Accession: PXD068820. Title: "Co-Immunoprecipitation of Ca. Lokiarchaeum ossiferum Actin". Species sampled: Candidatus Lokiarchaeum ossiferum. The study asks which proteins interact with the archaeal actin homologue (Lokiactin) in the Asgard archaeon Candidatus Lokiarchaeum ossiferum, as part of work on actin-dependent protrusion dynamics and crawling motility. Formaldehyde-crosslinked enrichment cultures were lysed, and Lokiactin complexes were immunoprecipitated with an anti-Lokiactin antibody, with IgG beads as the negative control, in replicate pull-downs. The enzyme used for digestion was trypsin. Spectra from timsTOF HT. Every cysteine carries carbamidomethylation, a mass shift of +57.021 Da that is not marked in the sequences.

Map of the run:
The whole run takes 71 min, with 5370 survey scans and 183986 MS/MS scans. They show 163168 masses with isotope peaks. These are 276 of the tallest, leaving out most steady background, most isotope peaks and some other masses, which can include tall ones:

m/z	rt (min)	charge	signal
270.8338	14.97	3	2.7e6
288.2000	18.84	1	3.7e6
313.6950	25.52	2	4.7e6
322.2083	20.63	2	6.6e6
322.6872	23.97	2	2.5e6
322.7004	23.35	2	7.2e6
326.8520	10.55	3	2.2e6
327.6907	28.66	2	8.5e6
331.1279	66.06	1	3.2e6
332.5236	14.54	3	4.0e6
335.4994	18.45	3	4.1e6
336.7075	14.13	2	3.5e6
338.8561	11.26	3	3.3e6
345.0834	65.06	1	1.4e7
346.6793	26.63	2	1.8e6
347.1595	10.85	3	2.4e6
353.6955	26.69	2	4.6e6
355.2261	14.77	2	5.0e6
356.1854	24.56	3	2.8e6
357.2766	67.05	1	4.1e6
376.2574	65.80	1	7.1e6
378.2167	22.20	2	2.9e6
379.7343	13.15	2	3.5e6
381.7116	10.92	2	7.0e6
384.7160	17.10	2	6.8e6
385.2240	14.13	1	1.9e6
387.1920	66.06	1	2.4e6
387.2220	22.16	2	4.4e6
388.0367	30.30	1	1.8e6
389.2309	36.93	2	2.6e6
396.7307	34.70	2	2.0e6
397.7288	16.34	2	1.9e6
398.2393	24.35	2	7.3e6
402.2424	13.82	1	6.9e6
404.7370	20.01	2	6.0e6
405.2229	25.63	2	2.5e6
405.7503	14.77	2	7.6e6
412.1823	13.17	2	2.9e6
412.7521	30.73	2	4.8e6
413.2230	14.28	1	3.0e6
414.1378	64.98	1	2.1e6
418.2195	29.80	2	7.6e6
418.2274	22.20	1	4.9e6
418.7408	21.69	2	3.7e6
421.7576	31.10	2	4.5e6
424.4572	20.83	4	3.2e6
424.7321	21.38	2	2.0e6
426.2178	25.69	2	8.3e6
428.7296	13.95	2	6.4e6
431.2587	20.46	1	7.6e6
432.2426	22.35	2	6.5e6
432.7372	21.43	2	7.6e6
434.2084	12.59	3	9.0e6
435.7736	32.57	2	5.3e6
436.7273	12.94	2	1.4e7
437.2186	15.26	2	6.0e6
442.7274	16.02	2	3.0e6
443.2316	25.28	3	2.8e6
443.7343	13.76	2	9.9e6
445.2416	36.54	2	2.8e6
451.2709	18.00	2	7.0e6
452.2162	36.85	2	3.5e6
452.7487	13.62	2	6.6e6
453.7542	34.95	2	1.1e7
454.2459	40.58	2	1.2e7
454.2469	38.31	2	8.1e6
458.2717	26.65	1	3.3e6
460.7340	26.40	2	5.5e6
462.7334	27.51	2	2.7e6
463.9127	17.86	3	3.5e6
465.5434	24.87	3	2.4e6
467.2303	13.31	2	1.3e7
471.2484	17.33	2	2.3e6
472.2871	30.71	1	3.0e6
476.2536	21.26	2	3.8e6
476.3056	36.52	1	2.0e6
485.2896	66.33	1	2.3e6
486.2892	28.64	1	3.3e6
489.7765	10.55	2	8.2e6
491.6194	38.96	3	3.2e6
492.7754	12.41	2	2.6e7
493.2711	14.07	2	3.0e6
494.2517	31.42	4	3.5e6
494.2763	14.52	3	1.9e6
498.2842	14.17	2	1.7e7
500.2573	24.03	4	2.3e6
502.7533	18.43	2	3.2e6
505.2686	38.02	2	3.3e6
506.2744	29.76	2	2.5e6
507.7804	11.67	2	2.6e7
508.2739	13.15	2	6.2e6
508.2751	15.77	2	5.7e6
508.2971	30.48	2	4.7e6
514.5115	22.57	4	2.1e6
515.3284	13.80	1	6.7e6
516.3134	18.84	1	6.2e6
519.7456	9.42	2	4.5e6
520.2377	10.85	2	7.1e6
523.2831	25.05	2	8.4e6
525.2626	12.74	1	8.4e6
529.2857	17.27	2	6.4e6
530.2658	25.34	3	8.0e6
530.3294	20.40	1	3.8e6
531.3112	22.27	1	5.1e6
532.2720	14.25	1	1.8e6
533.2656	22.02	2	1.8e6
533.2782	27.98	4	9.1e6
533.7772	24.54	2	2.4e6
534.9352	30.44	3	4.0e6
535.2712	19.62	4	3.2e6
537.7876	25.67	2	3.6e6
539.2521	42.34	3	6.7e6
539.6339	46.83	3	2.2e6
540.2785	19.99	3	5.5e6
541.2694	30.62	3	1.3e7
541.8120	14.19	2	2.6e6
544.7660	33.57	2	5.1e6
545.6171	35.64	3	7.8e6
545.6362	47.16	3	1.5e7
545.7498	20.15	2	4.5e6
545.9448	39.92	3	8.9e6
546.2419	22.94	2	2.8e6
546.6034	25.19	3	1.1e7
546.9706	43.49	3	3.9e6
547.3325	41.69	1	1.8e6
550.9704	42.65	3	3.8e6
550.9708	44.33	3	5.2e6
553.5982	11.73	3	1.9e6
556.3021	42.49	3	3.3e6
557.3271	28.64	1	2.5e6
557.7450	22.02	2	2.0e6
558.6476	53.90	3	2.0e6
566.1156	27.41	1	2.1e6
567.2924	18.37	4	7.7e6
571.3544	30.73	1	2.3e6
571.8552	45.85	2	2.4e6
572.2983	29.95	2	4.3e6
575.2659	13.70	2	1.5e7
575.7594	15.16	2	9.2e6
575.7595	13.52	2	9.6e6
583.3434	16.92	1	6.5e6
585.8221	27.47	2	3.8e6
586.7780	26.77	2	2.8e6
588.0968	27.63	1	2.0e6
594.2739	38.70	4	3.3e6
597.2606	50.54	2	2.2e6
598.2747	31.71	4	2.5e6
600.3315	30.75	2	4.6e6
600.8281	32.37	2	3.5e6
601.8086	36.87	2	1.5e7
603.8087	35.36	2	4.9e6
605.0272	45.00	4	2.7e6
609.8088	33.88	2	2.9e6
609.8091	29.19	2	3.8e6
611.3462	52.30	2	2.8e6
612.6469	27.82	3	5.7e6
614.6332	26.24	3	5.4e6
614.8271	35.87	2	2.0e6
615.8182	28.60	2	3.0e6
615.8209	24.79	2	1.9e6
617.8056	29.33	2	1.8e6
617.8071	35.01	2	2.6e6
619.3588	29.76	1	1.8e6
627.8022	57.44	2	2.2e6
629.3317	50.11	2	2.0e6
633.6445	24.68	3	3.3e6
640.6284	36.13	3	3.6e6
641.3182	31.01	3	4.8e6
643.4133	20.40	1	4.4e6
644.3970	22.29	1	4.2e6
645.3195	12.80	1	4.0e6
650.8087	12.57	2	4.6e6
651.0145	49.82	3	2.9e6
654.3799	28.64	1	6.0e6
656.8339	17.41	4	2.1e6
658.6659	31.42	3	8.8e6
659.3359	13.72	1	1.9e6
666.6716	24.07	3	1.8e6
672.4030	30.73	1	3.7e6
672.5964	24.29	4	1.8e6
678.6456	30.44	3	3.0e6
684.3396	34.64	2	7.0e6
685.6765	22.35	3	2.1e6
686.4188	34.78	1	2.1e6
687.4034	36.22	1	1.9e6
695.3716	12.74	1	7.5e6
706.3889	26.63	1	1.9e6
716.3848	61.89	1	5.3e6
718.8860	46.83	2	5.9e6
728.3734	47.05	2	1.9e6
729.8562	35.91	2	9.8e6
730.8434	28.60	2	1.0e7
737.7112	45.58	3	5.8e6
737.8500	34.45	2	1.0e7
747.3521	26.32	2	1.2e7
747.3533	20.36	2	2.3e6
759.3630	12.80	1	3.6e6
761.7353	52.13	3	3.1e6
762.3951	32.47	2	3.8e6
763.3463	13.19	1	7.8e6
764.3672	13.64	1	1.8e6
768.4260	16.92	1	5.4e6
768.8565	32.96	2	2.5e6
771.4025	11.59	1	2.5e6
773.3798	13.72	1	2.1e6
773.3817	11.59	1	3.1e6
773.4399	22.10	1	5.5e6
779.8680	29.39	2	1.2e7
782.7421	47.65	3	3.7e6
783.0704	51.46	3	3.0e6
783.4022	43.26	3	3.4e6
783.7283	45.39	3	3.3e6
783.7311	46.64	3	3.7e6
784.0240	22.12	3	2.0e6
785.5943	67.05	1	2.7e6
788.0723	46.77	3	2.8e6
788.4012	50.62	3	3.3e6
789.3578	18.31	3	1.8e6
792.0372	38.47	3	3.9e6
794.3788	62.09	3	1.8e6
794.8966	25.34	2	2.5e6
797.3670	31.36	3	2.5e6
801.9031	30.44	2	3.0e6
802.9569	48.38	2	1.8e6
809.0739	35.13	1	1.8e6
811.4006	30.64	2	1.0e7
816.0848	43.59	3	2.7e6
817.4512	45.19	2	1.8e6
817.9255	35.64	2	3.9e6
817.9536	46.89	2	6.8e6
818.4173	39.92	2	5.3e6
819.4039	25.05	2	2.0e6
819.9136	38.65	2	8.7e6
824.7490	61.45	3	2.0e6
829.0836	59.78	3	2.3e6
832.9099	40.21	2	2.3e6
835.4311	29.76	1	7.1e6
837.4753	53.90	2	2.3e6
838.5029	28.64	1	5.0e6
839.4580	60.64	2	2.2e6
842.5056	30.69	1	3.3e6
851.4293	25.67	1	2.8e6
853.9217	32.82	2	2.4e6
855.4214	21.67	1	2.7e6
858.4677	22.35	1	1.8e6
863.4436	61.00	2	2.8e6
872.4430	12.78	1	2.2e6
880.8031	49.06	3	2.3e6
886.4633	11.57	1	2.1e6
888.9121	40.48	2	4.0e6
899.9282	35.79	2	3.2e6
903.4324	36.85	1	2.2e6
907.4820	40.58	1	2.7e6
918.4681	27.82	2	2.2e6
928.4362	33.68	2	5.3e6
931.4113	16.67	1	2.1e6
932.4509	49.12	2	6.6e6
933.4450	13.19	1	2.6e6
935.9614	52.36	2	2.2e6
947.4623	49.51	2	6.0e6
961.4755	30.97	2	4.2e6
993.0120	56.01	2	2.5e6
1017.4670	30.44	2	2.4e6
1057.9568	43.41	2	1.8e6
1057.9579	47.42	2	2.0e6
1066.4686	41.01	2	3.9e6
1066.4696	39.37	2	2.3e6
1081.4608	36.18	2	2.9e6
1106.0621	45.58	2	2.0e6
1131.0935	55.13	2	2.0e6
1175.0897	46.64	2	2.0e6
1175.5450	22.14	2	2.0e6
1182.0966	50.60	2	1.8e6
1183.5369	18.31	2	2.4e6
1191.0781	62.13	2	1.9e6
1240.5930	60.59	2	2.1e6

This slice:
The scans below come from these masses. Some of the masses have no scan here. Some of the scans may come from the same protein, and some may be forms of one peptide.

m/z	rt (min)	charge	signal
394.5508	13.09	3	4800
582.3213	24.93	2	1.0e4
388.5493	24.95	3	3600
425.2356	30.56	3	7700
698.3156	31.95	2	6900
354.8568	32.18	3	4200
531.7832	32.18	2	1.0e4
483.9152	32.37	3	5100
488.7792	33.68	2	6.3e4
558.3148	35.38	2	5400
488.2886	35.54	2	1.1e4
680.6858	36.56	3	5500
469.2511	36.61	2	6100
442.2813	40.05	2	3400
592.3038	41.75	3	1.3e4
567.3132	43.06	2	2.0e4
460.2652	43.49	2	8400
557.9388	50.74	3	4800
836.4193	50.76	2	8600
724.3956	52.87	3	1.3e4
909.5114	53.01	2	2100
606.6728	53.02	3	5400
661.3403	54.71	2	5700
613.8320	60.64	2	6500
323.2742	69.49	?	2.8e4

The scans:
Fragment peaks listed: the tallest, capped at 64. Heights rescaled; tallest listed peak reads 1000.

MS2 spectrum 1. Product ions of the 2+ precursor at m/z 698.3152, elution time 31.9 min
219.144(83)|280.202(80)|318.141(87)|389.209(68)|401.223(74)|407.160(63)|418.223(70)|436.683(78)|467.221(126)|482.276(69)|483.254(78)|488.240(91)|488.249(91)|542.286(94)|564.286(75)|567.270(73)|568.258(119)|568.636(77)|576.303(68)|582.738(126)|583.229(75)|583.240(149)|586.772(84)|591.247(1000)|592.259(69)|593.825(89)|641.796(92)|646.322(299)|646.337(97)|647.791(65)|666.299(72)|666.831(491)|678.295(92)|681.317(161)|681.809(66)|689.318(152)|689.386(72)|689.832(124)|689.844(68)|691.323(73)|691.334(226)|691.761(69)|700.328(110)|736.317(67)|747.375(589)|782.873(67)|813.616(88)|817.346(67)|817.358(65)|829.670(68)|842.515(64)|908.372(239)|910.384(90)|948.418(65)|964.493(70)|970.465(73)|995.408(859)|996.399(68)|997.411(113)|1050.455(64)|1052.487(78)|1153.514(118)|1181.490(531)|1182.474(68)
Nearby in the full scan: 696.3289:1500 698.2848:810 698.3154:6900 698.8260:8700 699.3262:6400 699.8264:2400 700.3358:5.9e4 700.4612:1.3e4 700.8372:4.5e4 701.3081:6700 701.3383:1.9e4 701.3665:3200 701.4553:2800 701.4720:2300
Sequence: TIWSGDCGTDVGK
Posterior probability: 99%
Not ruled out: none in contention
From: Elongation factor 2 (NEF87_004973, A0ABY6HYS0)
Peak annotations:
| m/z | ion |
|---|---|
| 418.22 | y4 |
| 576.30 | y6 |
| 736.32 | y7 |
| 908.37 | y9 |
| 995.41 | y10 |
| 1181.49 | y11 |
| 591.25 | y11^2+ |
| 647.79 | y12^2+ |
| 401.22 | b3 |
| 488.25 | b4 |
| 582.74 | y11-NH3^2+ |
| 689.32 | p-H2O^2+ |
| 583.24 | y11-NH3^2+ isotope |

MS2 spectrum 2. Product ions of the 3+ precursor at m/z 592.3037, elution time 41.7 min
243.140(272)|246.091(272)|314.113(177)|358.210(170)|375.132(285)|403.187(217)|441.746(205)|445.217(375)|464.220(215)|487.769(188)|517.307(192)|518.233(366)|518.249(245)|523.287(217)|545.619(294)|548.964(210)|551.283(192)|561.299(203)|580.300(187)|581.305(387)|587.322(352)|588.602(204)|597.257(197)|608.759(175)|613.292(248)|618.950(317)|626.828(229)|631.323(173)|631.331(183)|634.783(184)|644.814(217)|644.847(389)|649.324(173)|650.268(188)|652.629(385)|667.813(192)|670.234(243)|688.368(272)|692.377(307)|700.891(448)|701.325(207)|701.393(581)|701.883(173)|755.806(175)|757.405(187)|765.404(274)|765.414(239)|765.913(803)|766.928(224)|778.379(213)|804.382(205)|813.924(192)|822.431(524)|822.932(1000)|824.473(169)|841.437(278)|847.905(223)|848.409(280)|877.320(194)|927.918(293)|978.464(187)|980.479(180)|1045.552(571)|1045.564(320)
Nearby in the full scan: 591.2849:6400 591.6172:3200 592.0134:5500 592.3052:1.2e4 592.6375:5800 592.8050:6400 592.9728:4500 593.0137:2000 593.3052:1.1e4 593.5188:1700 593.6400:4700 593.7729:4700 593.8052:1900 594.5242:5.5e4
Sequence: MNELNKPGLFLCPNK
Posterior probability: 99%
Not ruled out: none in contention
From: Helicase ATP-binding domain-containing protein (NEF87_001046, A0ABY6HQD2)
Peak annotations:
| m/z | ion |
|---|---|
| 358.21 | y3 |
| 518.23 | y4 |
| 631.32 | y5 |
| 778.38 | y6 |
| 1045.55 | y9 |
| 523.29 | y9^2+ |
| 587.32 | y10^2+ |
| 700.89 | y12^2+ |
| 765.41 | y13^2+ |
| 822.43 | y14^2+ |
| 246.09 | b2 |
| 375.13 | b3 |
| 692.38 | y12-NH3^2+ |
| 813.92 | y14-NH3^2+ |
| 980.48 | b9-NH3 |
| 701.39 | y12^2+ isotope |
| 822.93 | y14^2+ isotope |

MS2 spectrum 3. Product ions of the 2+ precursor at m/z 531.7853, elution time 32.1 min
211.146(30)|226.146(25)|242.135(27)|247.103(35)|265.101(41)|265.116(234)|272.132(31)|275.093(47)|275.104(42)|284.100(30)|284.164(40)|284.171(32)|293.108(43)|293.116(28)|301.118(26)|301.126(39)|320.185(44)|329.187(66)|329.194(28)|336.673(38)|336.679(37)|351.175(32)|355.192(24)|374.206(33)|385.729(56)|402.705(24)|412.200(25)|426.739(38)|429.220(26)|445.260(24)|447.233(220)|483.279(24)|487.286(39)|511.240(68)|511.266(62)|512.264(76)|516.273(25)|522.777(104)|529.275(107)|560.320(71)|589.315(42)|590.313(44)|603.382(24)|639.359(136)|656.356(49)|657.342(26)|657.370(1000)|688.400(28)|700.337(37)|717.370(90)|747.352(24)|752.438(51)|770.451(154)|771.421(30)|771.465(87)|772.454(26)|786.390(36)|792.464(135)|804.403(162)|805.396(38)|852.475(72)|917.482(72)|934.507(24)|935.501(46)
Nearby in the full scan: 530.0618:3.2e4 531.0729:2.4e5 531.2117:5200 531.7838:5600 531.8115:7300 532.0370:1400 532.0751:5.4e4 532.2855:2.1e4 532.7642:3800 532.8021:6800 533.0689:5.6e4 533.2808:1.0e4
Sequence: EYLPIYHK
Posterior probability: 99%
Not ruled out: none in contention
From: Helicase ATP-binding domain-containing protein (NEF87_001046, A0ABY6HQD2)
Peak annotations:
| m/z | ion |
|---|---|
| 284.17 | y2 |
| 447.23 | y3 |
| 560.32 | y4 |
| 657.37 | y5 |
| 329.19 | y5^2+ |
| 770.45 | y6 |
| 385.73 | y6^2+ |
| 293.12 | b2 |
| 429.22 | y3-H2O |
| 275.10 | b2-H2O |
| 265.12 | a2 |
| 522.78 | p-H2O^2+ |
| 301.13 | internal YH |
| 374.21 | internal YLP |
| 487.29 | internal YLPI |
| 511.27 | internal PIYH |

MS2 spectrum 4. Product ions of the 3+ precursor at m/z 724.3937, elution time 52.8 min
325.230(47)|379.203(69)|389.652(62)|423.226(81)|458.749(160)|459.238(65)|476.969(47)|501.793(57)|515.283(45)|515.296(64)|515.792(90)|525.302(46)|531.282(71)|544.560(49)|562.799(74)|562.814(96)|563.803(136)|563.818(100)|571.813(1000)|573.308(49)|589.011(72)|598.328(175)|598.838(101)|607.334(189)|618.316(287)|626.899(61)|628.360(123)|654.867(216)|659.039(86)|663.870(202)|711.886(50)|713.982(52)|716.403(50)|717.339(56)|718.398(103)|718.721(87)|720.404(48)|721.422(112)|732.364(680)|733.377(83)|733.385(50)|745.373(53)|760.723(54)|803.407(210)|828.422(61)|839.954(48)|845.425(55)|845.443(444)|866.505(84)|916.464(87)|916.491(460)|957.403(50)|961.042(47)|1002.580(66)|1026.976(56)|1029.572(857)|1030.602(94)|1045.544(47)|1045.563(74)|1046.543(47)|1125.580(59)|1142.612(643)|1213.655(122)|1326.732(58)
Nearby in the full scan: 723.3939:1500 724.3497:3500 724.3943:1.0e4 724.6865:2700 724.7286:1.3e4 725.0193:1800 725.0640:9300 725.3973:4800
Sequence: YSGERPIIIPSLINSEINR
Posterior probability: 99%
Not ruled out: none in contention
From: Helicase ATP-binding domain-containing protein (NEF87_001046, A0ABY6HQD2)
Peak annotations:
| m/z | ion |
|---|---|
| 531.28 | y4 |
| 618.32 | y5 |
| 732.36 | y6 |
| 845.44 | y7 |
| 423.23 | y7^2+ |
| 1045.56 | y9 |
| 1142.61 | y10 |
| 571.81 | y10^2+ |
| 628.36 | y11^2+ |
| 961.04 | y17^2+ |
| 803.41 | b7 |
| 916.49 | b8 |
| 458.75 | b8^2+ |
| 1029.57 | b9 |
| 515.30 | b9^2+ |
| 563.82 | b10^2+ |
| 1213.66 | b11 |
| 607.33 | b11^2+ |
| 1326.73 | b12 |
| 663.87 | b12^2+ |
| 720.40 | b13^2+ |
| 828.42 | y7-NH3 |
| 1125.58 | y10-NH3 |
| 562.80 | y10-H2O^2+ |
| 598.33 | b11-H2O^2+ |
| 654.87 | b12-H2O^2+ |
| 718.40 | p-H2O^3+ |
| 718.72 | p-NH3^3+ |
| 525.30 | internal PSLIN |

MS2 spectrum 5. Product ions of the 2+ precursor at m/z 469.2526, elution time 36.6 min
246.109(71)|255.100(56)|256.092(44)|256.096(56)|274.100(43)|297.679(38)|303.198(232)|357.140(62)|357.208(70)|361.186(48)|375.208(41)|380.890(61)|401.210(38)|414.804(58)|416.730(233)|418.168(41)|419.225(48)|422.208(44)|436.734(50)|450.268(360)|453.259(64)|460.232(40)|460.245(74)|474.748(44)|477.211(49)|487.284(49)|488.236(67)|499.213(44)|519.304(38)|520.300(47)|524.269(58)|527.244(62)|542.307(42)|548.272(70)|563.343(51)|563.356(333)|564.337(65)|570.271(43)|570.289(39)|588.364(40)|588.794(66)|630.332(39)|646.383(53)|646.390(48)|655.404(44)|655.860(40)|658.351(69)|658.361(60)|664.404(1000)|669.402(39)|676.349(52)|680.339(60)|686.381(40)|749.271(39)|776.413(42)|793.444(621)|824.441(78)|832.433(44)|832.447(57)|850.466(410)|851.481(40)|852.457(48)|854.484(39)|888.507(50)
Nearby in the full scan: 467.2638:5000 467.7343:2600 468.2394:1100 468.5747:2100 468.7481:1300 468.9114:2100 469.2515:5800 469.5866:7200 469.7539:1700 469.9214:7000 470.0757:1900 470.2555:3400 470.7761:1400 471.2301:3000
Sequence: SGETLFGVK
Posterior probability: 99%
Not ruled out: none in contention
From: Elongation factor 2 (NEF87_004973, A0ABY6HYS0)
Peak annotations:
| m/z | ion |
|---|---|
| 303.20 | y3 |
| 450.27 | y4 |
| 563.36 | y5 |
| 664.40 | y6 |
| 793.44 | y7 |
| 850.47 | y8 |
| 274.10 | b3 |
| 488.24 | b5 |
| 646.39 | y6-H2O |
| 776.41 | y7-NH3 |
| 832.45 | y8-H2O |
| 416.73 | y8-H2O^2+ |
| 256.09 | b3-H2O |
| 357.14 | b4-H2O |
| 246.11 | a3 |
| 460.25 | p-H2O^2+ |
| 419.23 | internal TLFG |

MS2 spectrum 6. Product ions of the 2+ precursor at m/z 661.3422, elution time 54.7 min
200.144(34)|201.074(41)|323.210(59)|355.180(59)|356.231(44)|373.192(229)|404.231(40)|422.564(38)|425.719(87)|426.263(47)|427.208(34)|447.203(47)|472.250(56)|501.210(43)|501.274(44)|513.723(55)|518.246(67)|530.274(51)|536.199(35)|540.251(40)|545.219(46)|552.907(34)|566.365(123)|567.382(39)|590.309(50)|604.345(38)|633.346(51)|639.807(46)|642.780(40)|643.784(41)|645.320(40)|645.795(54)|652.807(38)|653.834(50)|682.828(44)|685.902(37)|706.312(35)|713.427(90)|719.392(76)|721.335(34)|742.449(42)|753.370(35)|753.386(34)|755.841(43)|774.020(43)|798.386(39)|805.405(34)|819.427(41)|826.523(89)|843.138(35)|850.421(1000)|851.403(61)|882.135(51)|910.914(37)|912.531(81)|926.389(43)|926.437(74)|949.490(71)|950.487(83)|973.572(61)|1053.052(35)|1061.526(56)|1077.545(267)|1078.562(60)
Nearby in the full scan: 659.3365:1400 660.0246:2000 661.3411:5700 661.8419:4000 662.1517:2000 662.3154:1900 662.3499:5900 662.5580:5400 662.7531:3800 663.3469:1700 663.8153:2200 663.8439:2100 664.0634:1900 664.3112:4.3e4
Sequence: IMQVPYWAWK
Posterior probability: 99%
Not ruled out: none in contention
From: Helicase ATP-binding domain-containing protein (NEF87_001046, A0ABY6HQD2)
Peak annotations:
| m/z | ion |
|---|---|
| 404.23 | y3 |
| 590.31 | y4 |
| 753.37 | y5 |
| 850.42 | y6 |
| 425.72 | y6^2+ |
| 949.49 | y7 |
| 1077.55 | y8 |
| 373.19 | b3 |
| 472.25 | b4 |
| 355.18 | b3-H2O |
| 447.20 | internal PYW |
| 950.49 | y7 isotope |

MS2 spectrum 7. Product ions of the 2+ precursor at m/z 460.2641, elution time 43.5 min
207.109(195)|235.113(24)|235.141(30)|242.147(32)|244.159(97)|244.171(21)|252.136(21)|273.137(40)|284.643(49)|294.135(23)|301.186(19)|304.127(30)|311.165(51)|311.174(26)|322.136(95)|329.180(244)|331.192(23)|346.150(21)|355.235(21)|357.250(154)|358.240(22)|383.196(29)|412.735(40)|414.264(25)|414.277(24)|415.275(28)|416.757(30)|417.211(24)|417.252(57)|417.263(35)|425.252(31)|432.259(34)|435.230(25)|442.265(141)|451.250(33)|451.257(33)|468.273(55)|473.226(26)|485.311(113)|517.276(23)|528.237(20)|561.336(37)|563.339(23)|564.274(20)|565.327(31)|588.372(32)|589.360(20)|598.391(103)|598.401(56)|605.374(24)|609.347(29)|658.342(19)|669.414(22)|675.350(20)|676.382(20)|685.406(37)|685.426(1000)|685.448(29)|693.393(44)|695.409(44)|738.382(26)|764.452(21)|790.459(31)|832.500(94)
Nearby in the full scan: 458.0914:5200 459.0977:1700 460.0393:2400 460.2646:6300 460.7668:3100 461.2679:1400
Sequence: SFSIQIPK
Posterior probability: 99%
Not ruled out: none in contention
From: Helicase ATP-binding domain-containing protein (NEF87_001046, A0ABY6HQD2)
Peak annotations:
| m/z | ion |
|---|---|
| 357.25 | y3 |
| 485.31 | y4 |
| 598.39 | y5 |
| 685.43 | y6 |
| 832.50 | y7 |
| 416.76 | y7^2+ |
| 322.14 | b3 |
| 435.23 | b4 |
| 468.27 | y4-NH3 |
| 304.13 | b3-H2O |
| 417.21 | b4-H2O |
| 207.11 | a2 |
| 451.26 | p-H2O^2+ |
| 355.24 | internal IQI |
| 442.27 | internal SIQI |

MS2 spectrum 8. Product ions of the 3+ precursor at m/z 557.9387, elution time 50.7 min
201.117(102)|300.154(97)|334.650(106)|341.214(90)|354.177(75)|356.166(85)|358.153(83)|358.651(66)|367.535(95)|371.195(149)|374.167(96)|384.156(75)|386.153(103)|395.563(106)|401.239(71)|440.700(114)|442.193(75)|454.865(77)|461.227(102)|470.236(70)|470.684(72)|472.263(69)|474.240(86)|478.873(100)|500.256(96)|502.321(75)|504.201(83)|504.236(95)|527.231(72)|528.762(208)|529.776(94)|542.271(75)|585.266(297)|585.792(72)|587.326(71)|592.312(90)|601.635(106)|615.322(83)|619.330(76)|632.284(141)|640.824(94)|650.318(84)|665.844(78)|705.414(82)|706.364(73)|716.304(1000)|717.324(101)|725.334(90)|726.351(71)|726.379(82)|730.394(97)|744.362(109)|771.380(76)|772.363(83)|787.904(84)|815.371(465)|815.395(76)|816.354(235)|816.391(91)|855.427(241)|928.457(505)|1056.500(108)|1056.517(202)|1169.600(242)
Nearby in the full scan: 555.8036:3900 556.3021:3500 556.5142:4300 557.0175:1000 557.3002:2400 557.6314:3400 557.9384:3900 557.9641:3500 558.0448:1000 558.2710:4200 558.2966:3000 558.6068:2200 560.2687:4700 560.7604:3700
Sequence: EIMEIGAIVMDDAHK
Posterior probability: 99%
Not ruled out: none in contention
From: Helicase ATP-binding domain-containing protein (NEF87_001046, A0ABY6HQD2)
Peak annotations:
| m/z | ion |
|---|---|
| 470.24 | y4 |
| 585.27 | y5 |
| 716.30 | y6 |
| 815.37 | y7 |
| 928.46 | y8 |
| 500.26 | y9^2+ |
| 1056.52 | y10 |
| 528.76 | y10^2+ |
| 1169.60 | y11 |
| 744.36 | b7 |
| 640.82 | y12-H2O^2+ |
| 356.17 | b3-H2O |
| 726.35 | b7-H2O |
| 300.15 | internal EIG |
| 371.20 | internal EIGA |

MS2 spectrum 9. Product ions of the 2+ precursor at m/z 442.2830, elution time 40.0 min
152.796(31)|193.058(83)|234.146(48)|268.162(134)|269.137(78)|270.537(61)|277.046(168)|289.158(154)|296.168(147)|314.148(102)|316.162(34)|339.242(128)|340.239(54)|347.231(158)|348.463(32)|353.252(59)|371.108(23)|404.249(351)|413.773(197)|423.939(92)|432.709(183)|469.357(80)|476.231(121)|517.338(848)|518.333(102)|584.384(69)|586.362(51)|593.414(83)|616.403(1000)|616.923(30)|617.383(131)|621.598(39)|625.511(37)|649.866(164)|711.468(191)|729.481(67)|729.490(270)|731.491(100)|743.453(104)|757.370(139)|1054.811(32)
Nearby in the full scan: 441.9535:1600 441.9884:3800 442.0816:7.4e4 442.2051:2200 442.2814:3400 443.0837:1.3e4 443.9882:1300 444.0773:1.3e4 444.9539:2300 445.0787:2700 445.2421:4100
Sequence: GPLVIGLSK
Posterior probability: 99%
Not ruled out: none in contention
From: Elongation factor 2 (NEF87_004973, A0ABY6HYS0)
Peak annotations:
| m/z | ion |
|---|---|
| 234.15 | y2 |
| 347.23 | y3 |
| 404.25 | y4 |
| 517.34 | y5 |
| 616.40 | y6 |
| 729.49 | y7 |
| 413.77 | y8^2+ |
| 268.16 | b3 |
| 711.47 | y7-H2O |

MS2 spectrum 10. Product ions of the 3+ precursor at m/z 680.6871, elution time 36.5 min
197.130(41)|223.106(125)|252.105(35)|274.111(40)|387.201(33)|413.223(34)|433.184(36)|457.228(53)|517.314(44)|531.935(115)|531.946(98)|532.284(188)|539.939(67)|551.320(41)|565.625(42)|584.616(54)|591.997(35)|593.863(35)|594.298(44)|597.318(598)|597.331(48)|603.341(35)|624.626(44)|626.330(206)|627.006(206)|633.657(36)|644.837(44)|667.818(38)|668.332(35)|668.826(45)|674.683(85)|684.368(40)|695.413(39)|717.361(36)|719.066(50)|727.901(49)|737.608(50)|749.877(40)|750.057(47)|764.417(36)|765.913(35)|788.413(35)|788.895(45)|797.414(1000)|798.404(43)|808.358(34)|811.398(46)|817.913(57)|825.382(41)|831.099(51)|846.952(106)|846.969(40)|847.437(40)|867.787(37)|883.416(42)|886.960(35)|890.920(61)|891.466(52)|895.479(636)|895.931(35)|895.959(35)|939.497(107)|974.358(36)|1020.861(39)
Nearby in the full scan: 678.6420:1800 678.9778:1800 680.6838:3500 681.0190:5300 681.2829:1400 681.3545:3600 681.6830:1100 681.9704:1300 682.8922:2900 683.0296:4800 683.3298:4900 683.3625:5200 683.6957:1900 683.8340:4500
Sequence: YSPVPEHERESIIQDIK
Posterior probability: 90%
Not ruled out: none in contention
From: Elongation factor 2 (NEF87_004973, A0ABY6HYS0)
Peak annotations:
| m/z | ion |
|---|---|
| 551.32 | y9^2+ |
| 684.37 | y11^2+ |
| 797.41 | y13^2+ |
| 846.95 | y14^2+ |
| 895.48 | y15^2+ |
| 597.32 | y15^3+ |
| 626.33 | y16^3+ |
| 890.92 | b15^2+ |
| 788.41 | y13-H2O^2+ |
| 788.90 | y13-NH3^2+ |
| 886.96 | y15-NH3^2+ |
| 223.11 | a2 |
| 674.68 | p-H2O^3+ |

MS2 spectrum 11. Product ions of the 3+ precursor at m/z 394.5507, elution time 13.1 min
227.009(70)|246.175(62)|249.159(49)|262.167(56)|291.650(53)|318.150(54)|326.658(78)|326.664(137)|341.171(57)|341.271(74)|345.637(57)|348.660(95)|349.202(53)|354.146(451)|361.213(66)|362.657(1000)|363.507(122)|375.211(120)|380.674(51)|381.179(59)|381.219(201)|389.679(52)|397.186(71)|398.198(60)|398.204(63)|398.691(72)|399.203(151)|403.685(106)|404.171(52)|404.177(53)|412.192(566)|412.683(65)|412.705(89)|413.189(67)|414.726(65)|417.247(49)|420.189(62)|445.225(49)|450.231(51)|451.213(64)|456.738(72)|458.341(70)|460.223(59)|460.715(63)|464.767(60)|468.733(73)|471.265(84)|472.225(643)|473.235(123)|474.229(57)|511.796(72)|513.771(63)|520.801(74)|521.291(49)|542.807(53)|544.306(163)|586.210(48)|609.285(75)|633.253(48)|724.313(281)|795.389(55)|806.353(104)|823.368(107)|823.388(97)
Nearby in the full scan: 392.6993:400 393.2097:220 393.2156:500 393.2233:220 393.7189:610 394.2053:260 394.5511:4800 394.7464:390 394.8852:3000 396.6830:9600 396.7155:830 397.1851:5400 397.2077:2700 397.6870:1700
Sequence: NRSNHDVIVK
Posterior probability: 95%
Not ruled out: none in contention
From: Helicase ATP-binding domain-containing protein (NEF87_001046, A0ABY6HQD2)
Peak annotations:
| m/z | ion |
|---|---|
| 458.34 | y4 |
| 472.23 | b4 |
| 609.29 | b5 |
| 724.31 | b6 |
| 362.66 | b6^2+ |
| 823.39 | b7 |
| 412.19 | b7^2+ |
| 468.73 | b8^2+ |
| 354.15 | b6-NH3^2+ |
| 806.35 | b7-NH3 |
| 403.69 | b7-NH3^2+ |
| 460.22 | b8-NH3^2+ |
| 795.39 | a7 |

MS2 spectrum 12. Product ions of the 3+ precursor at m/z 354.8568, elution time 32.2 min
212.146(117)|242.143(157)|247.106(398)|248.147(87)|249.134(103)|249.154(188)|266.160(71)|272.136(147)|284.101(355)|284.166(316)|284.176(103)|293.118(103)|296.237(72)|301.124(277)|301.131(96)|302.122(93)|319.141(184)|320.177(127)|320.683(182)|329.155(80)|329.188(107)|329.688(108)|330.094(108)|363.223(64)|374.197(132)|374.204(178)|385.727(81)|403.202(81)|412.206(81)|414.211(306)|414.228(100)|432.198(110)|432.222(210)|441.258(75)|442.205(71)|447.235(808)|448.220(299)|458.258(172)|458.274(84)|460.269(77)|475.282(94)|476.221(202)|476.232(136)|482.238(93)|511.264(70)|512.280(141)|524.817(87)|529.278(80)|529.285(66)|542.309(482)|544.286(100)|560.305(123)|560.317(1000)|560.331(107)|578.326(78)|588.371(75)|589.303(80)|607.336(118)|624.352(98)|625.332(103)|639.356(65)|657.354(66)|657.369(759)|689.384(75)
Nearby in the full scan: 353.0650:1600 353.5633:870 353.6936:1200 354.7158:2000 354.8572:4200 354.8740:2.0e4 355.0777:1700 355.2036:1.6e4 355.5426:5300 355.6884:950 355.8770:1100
Same neutral mass as scan 3, at another charge and at about the same time. Shared peaks include that scan's b2, y2, y3, y4, y5, y5^2+ and y6^2+.
Sequence: EYLPIYHK
Posterior probability: 98%
Not ruled out: none in contention
From: Helicase ATP-binding domain-containing protein (NEF87_001046, A0ABY6HQD2)
Peak annotations:
| m/z | ion |
|---|---|
| 284.18 | y2 |
| 447.24 | y3 |
| 560.32 | y4 |
| 657.37 | y5 |
| 329.19 | y5^2+ |
| 385.73 | y6^2+ |
| 293.12 | b2 |
| 266.16 | y2-H2O |
| 542.31 | y4-H2O |
| 320.68 | y5-NH3^2+ |
| 374.20 | internal YLP |
| 414.21 | internal IYH |
| 511.26 | internal PIYH |

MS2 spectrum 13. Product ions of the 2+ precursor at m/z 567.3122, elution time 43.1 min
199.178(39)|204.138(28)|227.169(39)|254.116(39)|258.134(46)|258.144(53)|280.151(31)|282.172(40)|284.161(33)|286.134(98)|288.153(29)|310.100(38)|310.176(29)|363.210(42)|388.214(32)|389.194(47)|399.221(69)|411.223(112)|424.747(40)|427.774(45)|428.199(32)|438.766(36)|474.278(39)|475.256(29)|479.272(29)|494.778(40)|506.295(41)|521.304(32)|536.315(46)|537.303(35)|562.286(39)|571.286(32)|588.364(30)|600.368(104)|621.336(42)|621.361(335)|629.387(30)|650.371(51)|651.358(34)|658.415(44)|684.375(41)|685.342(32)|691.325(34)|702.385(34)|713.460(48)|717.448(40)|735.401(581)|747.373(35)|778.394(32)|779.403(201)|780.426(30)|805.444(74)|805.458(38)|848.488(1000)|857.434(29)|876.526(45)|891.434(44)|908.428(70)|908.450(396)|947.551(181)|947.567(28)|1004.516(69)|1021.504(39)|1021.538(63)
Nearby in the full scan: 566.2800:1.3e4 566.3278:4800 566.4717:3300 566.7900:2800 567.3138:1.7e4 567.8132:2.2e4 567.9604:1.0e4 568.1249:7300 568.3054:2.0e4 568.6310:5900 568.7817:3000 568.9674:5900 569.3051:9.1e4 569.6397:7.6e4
Sequence: DAVLNPLTYK
Posterior probability: 99%
Not ruled out: none in contention
From: Helicase ATP-binding domain-containing protein (NEF87_001046, A0ABY6HQD2)
Peak annotations:
| m/z | ion |
|---|---|
| 310.18 | y2 |
| 411.22 | y3 |
| 621.36 | y5 |
| 735.40 | y6 |
| 848.49 | y7 |
| 424.75 | y7^2+ |
| 947.55 | y8 |
| 474.28 | y8^2+ |
| 286.13 | b3 |
| 399.22 | b4 |
| 506.30 | y4-H2O |
| 258.14 | a3 |
| 475.26 | internal PLTY |

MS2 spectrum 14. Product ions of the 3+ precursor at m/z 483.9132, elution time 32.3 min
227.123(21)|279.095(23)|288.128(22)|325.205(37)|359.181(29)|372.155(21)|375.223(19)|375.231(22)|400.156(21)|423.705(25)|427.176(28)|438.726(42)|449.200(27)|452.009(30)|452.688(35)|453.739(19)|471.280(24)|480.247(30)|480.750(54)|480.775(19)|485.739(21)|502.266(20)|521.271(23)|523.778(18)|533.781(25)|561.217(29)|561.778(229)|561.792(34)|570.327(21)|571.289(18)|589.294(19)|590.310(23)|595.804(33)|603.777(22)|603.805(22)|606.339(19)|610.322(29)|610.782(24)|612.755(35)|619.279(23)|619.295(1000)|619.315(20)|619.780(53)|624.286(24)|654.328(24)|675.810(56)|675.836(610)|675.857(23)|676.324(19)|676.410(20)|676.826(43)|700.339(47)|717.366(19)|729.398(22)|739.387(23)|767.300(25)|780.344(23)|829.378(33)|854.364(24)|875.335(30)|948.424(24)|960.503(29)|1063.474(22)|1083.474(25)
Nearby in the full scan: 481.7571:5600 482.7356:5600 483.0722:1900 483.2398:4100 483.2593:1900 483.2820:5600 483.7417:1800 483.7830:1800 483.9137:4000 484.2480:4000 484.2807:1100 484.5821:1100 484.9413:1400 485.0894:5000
Sequence: VLDYLEEEQRR
Posterior probability: 99%
Not ruled out: none in contention
From: Elongation factor 2 (NEF87_004973, A0ABY6HYS0)
Peak annotations:
| m/z | ion |
|---|---|
| 717.37 | y5 |
| 359.18 | y5^2+ |
| 423.71 | y6^2+ |
| 480.25 | y7^2+ |
| 561.78 | y8^2+ |
| 619.30 | y9^2+ |
| 675.84 | y10^2+ |
| 571.29 | y4-NH3 |
| 700.34 | y5-NH3 |
| 829.38 | y6-NH3 |
| 610.78 | y9-NH3^2+ |
| 279.10 | internal DY |

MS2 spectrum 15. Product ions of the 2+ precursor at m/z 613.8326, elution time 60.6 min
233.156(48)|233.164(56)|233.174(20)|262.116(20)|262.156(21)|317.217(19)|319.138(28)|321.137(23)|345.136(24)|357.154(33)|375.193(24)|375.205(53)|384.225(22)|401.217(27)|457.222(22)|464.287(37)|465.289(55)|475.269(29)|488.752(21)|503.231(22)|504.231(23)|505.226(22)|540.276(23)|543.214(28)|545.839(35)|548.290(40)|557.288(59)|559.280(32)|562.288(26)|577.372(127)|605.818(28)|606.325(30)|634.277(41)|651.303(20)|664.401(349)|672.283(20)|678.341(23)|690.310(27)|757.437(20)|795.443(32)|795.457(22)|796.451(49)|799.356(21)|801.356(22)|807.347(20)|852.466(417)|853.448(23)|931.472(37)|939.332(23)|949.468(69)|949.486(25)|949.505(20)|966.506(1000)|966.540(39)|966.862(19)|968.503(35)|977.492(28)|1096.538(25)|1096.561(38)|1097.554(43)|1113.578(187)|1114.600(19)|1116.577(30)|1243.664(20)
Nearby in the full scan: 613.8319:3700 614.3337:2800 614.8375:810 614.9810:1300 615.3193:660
Sequence: LFNGMSLFGIK
Posterior probability: 99%
Not ruled out: none in contention
From: Helicase ATP-binding domain-containing protein (NEF87_001046, A0ABY6HQD2)
Peak annotations:
| m/z | ion |
|---|---|
| 317.22 | y3 |
| 464.29 | y4 |
| 577.37 | y5 |
| 664.40 | y6 |
| 795.44 | y7 |
| 852.47 | y8 |
| 966.51 | y9 |
| 1113.58 | y10 |
| 557.29 | y10^2+ |
| 375.21 | b3 |
| 949.49 | y9-NH3 |
| 1096.54 | y10-NH3 |
| 548.29 | y10-H2O^2+ |
| 949.47 | b9-H2O |
| 233.16 | a2 |
| 319.14 | internal FNG |

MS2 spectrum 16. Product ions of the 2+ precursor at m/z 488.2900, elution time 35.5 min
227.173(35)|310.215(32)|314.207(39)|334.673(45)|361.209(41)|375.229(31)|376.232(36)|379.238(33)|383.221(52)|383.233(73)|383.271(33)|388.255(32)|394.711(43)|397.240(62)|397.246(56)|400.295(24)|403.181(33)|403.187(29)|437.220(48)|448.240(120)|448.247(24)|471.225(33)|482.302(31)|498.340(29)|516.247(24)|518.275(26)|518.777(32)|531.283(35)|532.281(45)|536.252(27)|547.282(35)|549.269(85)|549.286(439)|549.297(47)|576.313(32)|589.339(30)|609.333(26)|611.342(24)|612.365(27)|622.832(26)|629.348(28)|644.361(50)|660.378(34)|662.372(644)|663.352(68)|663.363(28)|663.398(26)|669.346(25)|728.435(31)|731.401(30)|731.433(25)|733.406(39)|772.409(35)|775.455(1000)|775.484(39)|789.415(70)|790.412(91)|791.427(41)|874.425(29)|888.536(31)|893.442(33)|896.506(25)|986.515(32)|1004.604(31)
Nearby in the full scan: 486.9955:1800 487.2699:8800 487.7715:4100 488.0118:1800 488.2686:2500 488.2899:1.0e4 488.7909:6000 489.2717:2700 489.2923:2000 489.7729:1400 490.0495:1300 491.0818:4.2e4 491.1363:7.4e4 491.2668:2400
Sequence: SILITSVDK
Posterior probability: 99%
Not ruled out: none in contention
From: Helicase ATP-binding domain-containing protein (NEF87_001046, A0ABY6HQD2)
Peak annotations:
| m/z | ion |
|---|---|
| 361.21 | y3 |
| 448.24 | y4 |
| 549.29 | y5 |
| 662.37 | y6 |
| 775.46 | y7 |
| 888.54 | y8 |
| 314.21 | b3 |
| 644.36 | y6-H2O |
| 227.17 | internal IL |
| 403.18 | internal TSVD |

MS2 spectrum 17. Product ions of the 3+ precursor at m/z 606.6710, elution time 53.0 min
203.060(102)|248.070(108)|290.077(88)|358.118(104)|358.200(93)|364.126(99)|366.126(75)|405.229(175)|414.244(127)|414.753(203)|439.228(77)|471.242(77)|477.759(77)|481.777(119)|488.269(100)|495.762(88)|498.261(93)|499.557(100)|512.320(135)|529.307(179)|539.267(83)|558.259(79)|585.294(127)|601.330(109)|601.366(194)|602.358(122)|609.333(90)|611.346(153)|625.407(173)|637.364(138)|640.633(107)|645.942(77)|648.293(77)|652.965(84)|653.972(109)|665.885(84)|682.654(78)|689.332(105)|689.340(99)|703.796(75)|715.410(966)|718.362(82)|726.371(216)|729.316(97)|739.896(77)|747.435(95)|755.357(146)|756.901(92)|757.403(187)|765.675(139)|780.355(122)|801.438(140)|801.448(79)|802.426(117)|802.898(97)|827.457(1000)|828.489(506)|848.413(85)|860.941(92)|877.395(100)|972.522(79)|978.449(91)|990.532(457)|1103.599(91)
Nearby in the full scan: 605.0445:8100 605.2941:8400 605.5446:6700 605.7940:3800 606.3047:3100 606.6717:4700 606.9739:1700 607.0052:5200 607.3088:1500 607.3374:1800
Sequence: IREILSDYLNLNNIK
Posterior probability: 99%
Not ruled out: none in contention
From: Helicase ATP-binding domain-containing protein (NEF87_001046, A0ABY6HQD2)
Peak annotations:
| m/z | ion |
|---|---|
| 601.37 | y5 |
| 715.41 | y6 |
| 828.49 | y7 |
| 414.75 | y7^2+ |
| 512.32 | b4 |
| 625.41 | b5 |
| 827.46 | b7 |
| 990.53 | b8 |
| 495.76 | b8^2+ |
| 1103.60 | b9 |
| 609.33 | b10^2+ |
| 665.89 | b11^2+ |
| 405.23 | b7-H2O^2+ |
| 972.52 | b8-H2O |

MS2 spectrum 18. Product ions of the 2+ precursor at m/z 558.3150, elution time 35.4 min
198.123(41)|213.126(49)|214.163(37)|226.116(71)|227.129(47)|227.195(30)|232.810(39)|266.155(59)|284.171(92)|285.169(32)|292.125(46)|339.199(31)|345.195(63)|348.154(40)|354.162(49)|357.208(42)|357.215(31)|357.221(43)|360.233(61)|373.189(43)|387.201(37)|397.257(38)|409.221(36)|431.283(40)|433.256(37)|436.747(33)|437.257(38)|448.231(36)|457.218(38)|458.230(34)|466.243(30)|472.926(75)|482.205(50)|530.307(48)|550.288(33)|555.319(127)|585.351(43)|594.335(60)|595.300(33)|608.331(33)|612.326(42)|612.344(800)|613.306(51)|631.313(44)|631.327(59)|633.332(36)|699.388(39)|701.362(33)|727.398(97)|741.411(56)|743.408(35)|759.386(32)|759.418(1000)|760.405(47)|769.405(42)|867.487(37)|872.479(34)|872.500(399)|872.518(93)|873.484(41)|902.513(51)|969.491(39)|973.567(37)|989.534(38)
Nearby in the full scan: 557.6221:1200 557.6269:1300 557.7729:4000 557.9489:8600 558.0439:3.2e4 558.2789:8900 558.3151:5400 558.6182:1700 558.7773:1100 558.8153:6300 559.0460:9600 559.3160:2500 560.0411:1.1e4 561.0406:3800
Sequence: GSVLFGSALHK
Posterior probability: 99%
Not ruled out: none in contention
From: Elongation factor 2 (NEF87_004973, A0ABY6HYS0)
Peak annotations:
| m/z | ion |
|---|---|
| 284.17 | y2 |
| 397.26 | y3 |
| 555.32 | y5 |
| 612.34 | y6 |
| 759.42 | y7 |
| 872.50 | y8 |
| 436.75 | y8^2+ |
| 357.22 | b4 |
| 594.34 | y6-H2O |
| 741.41 | y7-H2O |
| 226.12 | b3-H2O |
| 339.20 | b4-H2O |
| 701.36 | b8-H2O |
| 409.22 | internal SALH |

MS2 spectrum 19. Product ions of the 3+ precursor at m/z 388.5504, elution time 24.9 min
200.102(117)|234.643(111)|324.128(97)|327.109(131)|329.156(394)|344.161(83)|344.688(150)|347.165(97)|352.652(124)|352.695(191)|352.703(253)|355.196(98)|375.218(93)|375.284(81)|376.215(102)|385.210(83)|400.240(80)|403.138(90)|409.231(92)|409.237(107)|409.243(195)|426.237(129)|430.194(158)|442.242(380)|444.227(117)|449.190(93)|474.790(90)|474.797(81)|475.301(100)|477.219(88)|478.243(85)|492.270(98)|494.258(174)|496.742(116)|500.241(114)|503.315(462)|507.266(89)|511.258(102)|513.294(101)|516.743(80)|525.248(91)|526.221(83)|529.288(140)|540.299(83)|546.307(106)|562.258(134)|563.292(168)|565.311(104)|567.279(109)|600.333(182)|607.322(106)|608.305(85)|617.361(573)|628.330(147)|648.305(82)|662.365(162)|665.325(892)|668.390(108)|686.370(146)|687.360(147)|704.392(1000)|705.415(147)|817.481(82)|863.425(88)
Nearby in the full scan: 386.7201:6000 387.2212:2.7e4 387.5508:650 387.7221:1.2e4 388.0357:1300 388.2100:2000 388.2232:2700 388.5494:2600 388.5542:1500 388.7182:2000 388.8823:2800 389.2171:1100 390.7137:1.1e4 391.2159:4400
Sequence: QAFLSNEVKK
Posterior probability: 99%
Not ruled out: none in contention
From: Helicase ATP-binding domain-containing protein (NEF87_001046, A0ABY6HQD2)
Peak annotations:
| m/z | ion |
|---|---|
| 503.32 | y4 |
| 617.36 | y5 |
| 704.39 | y6 |
| 352.70 | y6^2+ |
| 817.48 | y7 |
| 409.24 | y7^2+ |
| 200.10 | b2 |
| 347.17 | b3 |
| 600.33 | y5-NH3 |
| 686.37 | y6-H2O |
| 687.36 | y6-NH3 |
| 400.24 | y7-H2O^2+ |
| 329.16 | b3-H2O |
| 442.24 | b4-H2O |
| 430.19 | internal SNEV |

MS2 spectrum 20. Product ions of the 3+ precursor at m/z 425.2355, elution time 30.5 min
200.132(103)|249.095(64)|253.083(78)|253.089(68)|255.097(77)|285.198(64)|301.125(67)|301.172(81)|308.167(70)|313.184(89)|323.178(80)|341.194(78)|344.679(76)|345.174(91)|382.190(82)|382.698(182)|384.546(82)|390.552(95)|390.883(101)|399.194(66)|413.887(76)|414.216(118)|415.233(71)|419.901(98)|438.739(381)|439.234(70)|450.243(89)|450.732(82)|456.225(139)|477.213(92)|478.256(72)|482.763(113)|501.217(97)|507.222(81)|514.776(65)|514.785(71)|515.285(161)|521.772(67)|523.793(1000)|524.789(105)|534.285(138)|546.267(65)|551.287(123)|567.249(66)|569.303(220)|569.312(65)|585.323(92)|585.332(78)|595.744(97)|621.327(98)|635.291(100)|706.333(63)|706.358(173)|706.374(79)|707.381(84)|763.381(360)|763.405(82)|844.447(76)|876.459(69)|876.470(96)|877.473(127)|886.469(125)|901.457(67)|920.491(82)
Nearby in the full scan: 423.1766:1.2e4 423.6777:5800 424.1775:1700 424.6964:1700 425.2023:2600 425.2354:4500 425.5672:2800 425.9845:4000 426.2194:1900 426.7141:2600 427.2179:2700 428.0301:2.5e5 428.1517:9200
Sequence: NIGLIGHIDHGK
Posterior probability: 99%
Not ruled out: none in contention
From: Elongation factor 2 (NEF87_004973, A0ABY6HYS0)
Peak annotations:
| m/z | ion |
|---|---|
| 341.19 | y3 |
| 456.23 | y4 |
| 569.30 | y5 |
| 706.36 | y6 |
| 763.38 | y7 |
| 382.19 | y7^2+ |
| 876.47 | y8 |
| 438.74 | y8^2+ |
| 523.79 | y10^2+ |
| 551.29 | y5-H2O |
| 344.68 | y6-H2O^2+ |
| 345.17 | y6-NH3^2+ |
| 514.79 | y10-H2O^2+ |
| 515.29 | y10-NH3^2+ |

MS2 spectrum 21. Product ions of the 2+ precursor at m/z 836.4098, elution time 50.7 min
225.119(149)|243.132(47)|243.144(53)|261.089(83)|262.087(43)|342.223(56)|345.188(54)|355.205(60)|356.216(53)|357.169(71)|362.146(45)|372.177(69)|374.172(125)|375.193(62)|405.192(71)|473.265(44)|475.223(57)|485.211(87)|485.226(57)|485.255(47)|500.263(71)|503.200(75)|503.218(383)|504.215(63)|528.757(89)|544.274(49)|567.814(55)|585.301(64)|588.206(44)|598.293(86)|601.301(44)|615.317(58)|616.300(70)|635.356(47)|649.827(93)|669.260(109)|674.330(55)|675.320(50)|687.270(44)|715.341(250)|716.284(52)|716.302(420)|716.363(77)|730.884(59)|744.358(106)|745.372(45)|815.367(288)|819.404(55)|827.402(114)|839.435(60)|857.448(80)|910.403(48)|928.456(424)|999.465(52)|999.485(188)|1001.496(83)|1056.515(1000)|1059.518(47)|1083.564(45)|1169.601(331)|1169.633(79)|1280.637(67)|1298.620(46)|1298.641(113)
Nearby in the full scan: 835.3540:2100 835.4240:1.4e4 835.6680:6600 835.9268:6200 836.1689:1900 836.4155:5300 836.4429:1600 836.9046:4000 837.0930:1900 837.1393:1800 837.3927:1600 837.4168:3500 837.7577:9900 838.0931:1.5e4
Same neutral mass as scan 8, in a different charge state and at about the same time. Shared peaks include scan 8's b7, y6, y7, y8, y10, y10^2+ and y11.
Sequence: EIMEIGAIVMDDAHK
Posterior probability: 99%
Not ruled out: none in contention
From: Helicase ATP-binding domain-containing protein (NEF87_001046, A0ABY6HQD2)
Peak annotations:
| m/z | ion |
|---|---|
| 355.21 | y3 |
| 716.30 | y6 |
| 815.37 | y7 |
| 928.46 | y8 |
| 999.49 | y9 |
| 1056.52 | y10 |
| 528.76 | y10^2+ |
| 1169.60 | y11 |
| 585.30 | y11^2+ |
| 1298.64 | y12 |
| 649.83 | y12^2+ |
| 715.34 | y13^2+ |
| 243.13 | b2 |
| 374.17 | b3 |
| 503.22 | b4 |
| 616.30 | b5 |
| 744.36 | b7 |
| 857.45 | b8 |
| 1280.64 | y12-H2O |
| 225.12 | b2-H2O |
| 485.21 | b4-H2O |
| 598.29 | b5-H2O |
| 839.44 | b8-H2O |
| 475.22 | a4 |
| 716.36 | a7 |
| 827.40 | p-H2O^2+ |
| 261.09 | internal ME |

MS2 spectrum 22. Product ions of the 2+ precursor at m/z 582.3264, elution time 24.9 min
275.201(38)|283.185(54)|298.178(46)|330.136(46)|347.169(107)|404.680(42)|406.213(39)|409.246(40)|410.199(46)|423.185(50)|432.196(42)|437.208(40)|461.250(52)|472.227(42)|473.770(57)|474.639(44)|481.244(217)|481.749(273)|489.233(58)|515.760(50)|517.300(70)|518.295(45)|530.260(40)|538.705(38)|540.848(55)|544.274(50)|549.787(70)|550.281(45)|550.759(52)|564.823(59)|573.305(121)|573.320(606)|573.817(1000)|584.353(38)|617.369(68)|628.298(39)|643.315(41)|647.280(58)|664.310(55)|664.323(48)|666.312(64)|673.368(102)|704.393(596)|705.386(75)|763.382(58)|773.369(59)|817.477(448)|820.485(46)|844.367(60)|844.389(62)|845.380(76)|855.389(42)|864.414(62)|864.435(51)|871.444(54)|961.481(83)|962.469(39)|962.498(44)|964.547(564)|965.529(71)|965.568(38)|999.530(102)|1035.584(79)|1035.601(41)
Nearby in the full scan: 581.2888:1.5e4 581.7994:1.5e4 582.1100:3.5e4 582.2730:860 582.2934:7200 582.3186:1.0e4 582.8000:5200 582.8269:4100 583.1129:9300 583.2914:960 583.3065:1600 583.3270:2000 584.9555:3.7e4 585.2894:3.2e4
Same neutral mass as scan 19, in a different charge state and at about the same time. The peaks in common include scan 19's b3, y6, y7 and y7^2+.
Sequence: QAFLSNEVKK
Posterior probability: 98%
Not ruled out: none in contention
From: Helicase ATP-binding domain-containing protein (NEF87_001046, A0ABY6HQD2)
Peak annotations:
| m/z | ion |
|---|---|
| 704.39 | y6 |
| 817.48 | y7 |
| 409.25 | y7^2+ |
| 964.55 | y8 |
| 1035.58 | y9 |
| 518.30 | y9^2+ |
| 347.17 | b3 |
| 473.77 | y8-H2O^2+ |
| 530.26 | b5-NH3 |
| 643.32 | b6-H2O |
| 999.53 | b9-H2O |
| 573.32 | p-H2O^2+ |
| 573.82 | p-NH3^2+ |

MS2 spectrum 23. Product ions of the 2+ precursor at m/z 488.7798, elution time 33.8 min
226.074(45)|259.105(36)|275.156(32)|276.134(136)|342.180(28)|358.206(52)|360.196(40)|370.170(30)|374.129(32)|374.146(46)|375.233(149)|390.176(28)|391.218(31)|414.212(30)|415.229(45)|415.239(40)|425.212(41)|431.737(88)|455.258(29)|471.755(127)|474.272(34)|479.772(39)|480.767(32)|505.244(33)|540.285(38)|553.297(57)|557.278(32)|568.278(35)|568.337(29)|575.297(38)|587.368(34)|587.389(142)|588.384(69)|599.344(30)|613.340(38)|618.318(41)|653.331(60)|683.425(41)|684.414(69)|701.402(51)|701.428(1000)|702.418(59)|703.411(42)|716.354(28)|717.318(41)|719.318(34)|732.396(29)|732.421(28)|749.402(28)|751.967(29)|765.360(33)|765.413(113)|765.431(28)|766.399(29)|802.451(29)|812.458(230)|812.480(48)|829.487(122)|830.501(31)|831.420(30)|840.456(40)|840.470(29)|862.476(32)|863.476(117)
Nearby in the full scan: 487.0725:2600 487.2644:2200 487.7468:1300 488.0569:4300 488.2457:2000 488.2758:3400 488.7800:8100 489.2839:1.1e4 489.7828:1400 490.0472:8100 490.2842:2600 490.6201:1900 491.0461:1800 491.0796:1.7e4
Sequence: FQNVIISR
Posterior probability: 95%
Not ruled out: none in contention
From: Elongation factor 2 (NEF87_004973, A0ABY6HYS0)
Peak annotations:
| m/z | ion |
|---|---|
| 375.23 | y3 |
| 587.39 | y5 |
| 701.43 | y6 |
| 829.49 | y7 |
| 276.13 | b2 |
| 390.18 | b3 |
| 802.45 | b7 |
| 358.21 | y3-NH3 |
| 683.43 | y6-H2O |
| 812.46 | y7-NH3 |
| 259.11 | b2-NH3 |
| 479.77 | p-H2O^2+ |
| 455.26 | internal QNVI |

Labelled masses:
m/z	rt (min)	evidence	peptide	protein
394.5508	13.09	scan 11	NRSNHDVIVK	Helicase ATP-binding domain-containing protein (A0ABY6HQD2)
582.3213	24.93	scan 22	QAFLSNEVKK	Helicase ATP-binding domain-containing protein (A0ABY6HQD2)
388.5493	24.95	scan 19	QAFLSNEVKK	Helicase ATP-binding domain-containing protein (A0ABY6HQD2)
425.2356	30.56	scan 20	NIGLIGHIDHGK	Elongation factor 2 (A0ABY6HYS0)
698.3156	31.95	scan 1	TIWSGDCGTDVGK	Elongation factor 2 (A0ABY6HYS0)
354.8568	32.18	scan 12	EYLPIYHK	Helicase ATP-binding domain-containing protein (A0ABY6HQD2)
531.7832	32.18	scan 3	EYLPIYHK	Helicase ATP-binding domain-containing protein (A0ABY6HQD2)
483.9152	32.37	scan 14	VLDYLEEEQRR	Elongation factor 2 (A0ABY6HYS0)
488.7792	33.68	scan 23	FQNVIISR	Elongation factor 2 (A0ABY6HYS0)
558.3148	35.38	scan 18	GSVLFGSALHK	Elongation factor 2 (A0ABY6HYS0)
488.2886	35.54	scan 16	SILITSVDK	Helicase ATP-binding domain-containing protein (A0ABY6HQD2)
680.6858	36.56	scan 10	YSPVPEHERESIIQDIK	Elongation factor 2 (A0ABY6HYS0)
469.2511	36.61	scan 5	SGETLFGVK	Elongation factor 2 (A0ABY6HYS0)
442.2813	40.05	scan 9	GPLVIGLSK	Elongation factor 2 (A0ABY6HYS0)
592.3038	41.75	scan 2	MNELNKPGLFLCPNK	Helicase ATP-binding domain-containing protein (A0ABY6HQD2)
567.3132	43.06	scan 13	DAVLNPLTYK	Helicase ATP-binding domain-containing protein (A0ABY6HQD2)
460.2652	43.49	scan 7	SFSIQIPK	Helicase ATP-binding domain-containing protein (A0ABY6HQD2)
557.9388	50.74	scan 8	EIMEIGAIVMDDAHK	Helicase ATP-binding domain-containing protein (A0ABY6HQD2)
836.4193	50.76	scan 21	EIMEIGAIVMDDAHK	Helicase ATP-binding domain-containing protein (A0ABY6HQD2)
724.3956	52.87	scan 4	YSGERPIIIPSLINSEINR	Helicase ATP-binding domain-containing protein (A0ABY6HQD2)
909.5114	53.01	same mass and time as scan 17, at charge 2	IREILSDYLNLNNIK	Helicase ATP-binding domain-containing protein (A0ABY6HQD2)
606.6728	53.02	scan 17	IREILSDYLNLNNIK	Helicase ATP-binding domain-containing protein (A0ABY6HQD2)
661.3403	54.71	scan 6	IMQVPYWAWK	Helicase ATP-binding domain-containing protein (A0ABY6HQD2)
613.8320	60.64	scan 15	LFNGMSLFGIK	Helicase ATP-binding domain-containing protein (A0ABY6HQD2)
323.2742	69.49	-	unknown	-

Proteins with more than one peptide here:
- Scans 1, 5, 9, 10, 14, 18, 20 and 23: 8 peptides of Elongation factor 2 (NEF87_004973, A0ABY6HYS0). These scans cover residues 23-34, 58-68, 201-211, 272-284, 293-301, 370-378, 545-552 and 739-755 of its 763 residues.
- Scans 2, 3, 4, 6, 7, 8, 11, 12, 13, 15, 16, 17, 19, 21 and 22: 12 peptides of Helicase ATP-binding domain-containing protein (NEF87_001046, A0ABY6HQD2). These scans cover residues 50-59, 78-92, 127-146, 152-166, 174-181, 184-191, 218-227, 233-247, 312-321, 325-343 and 496-505 of its 849 residues.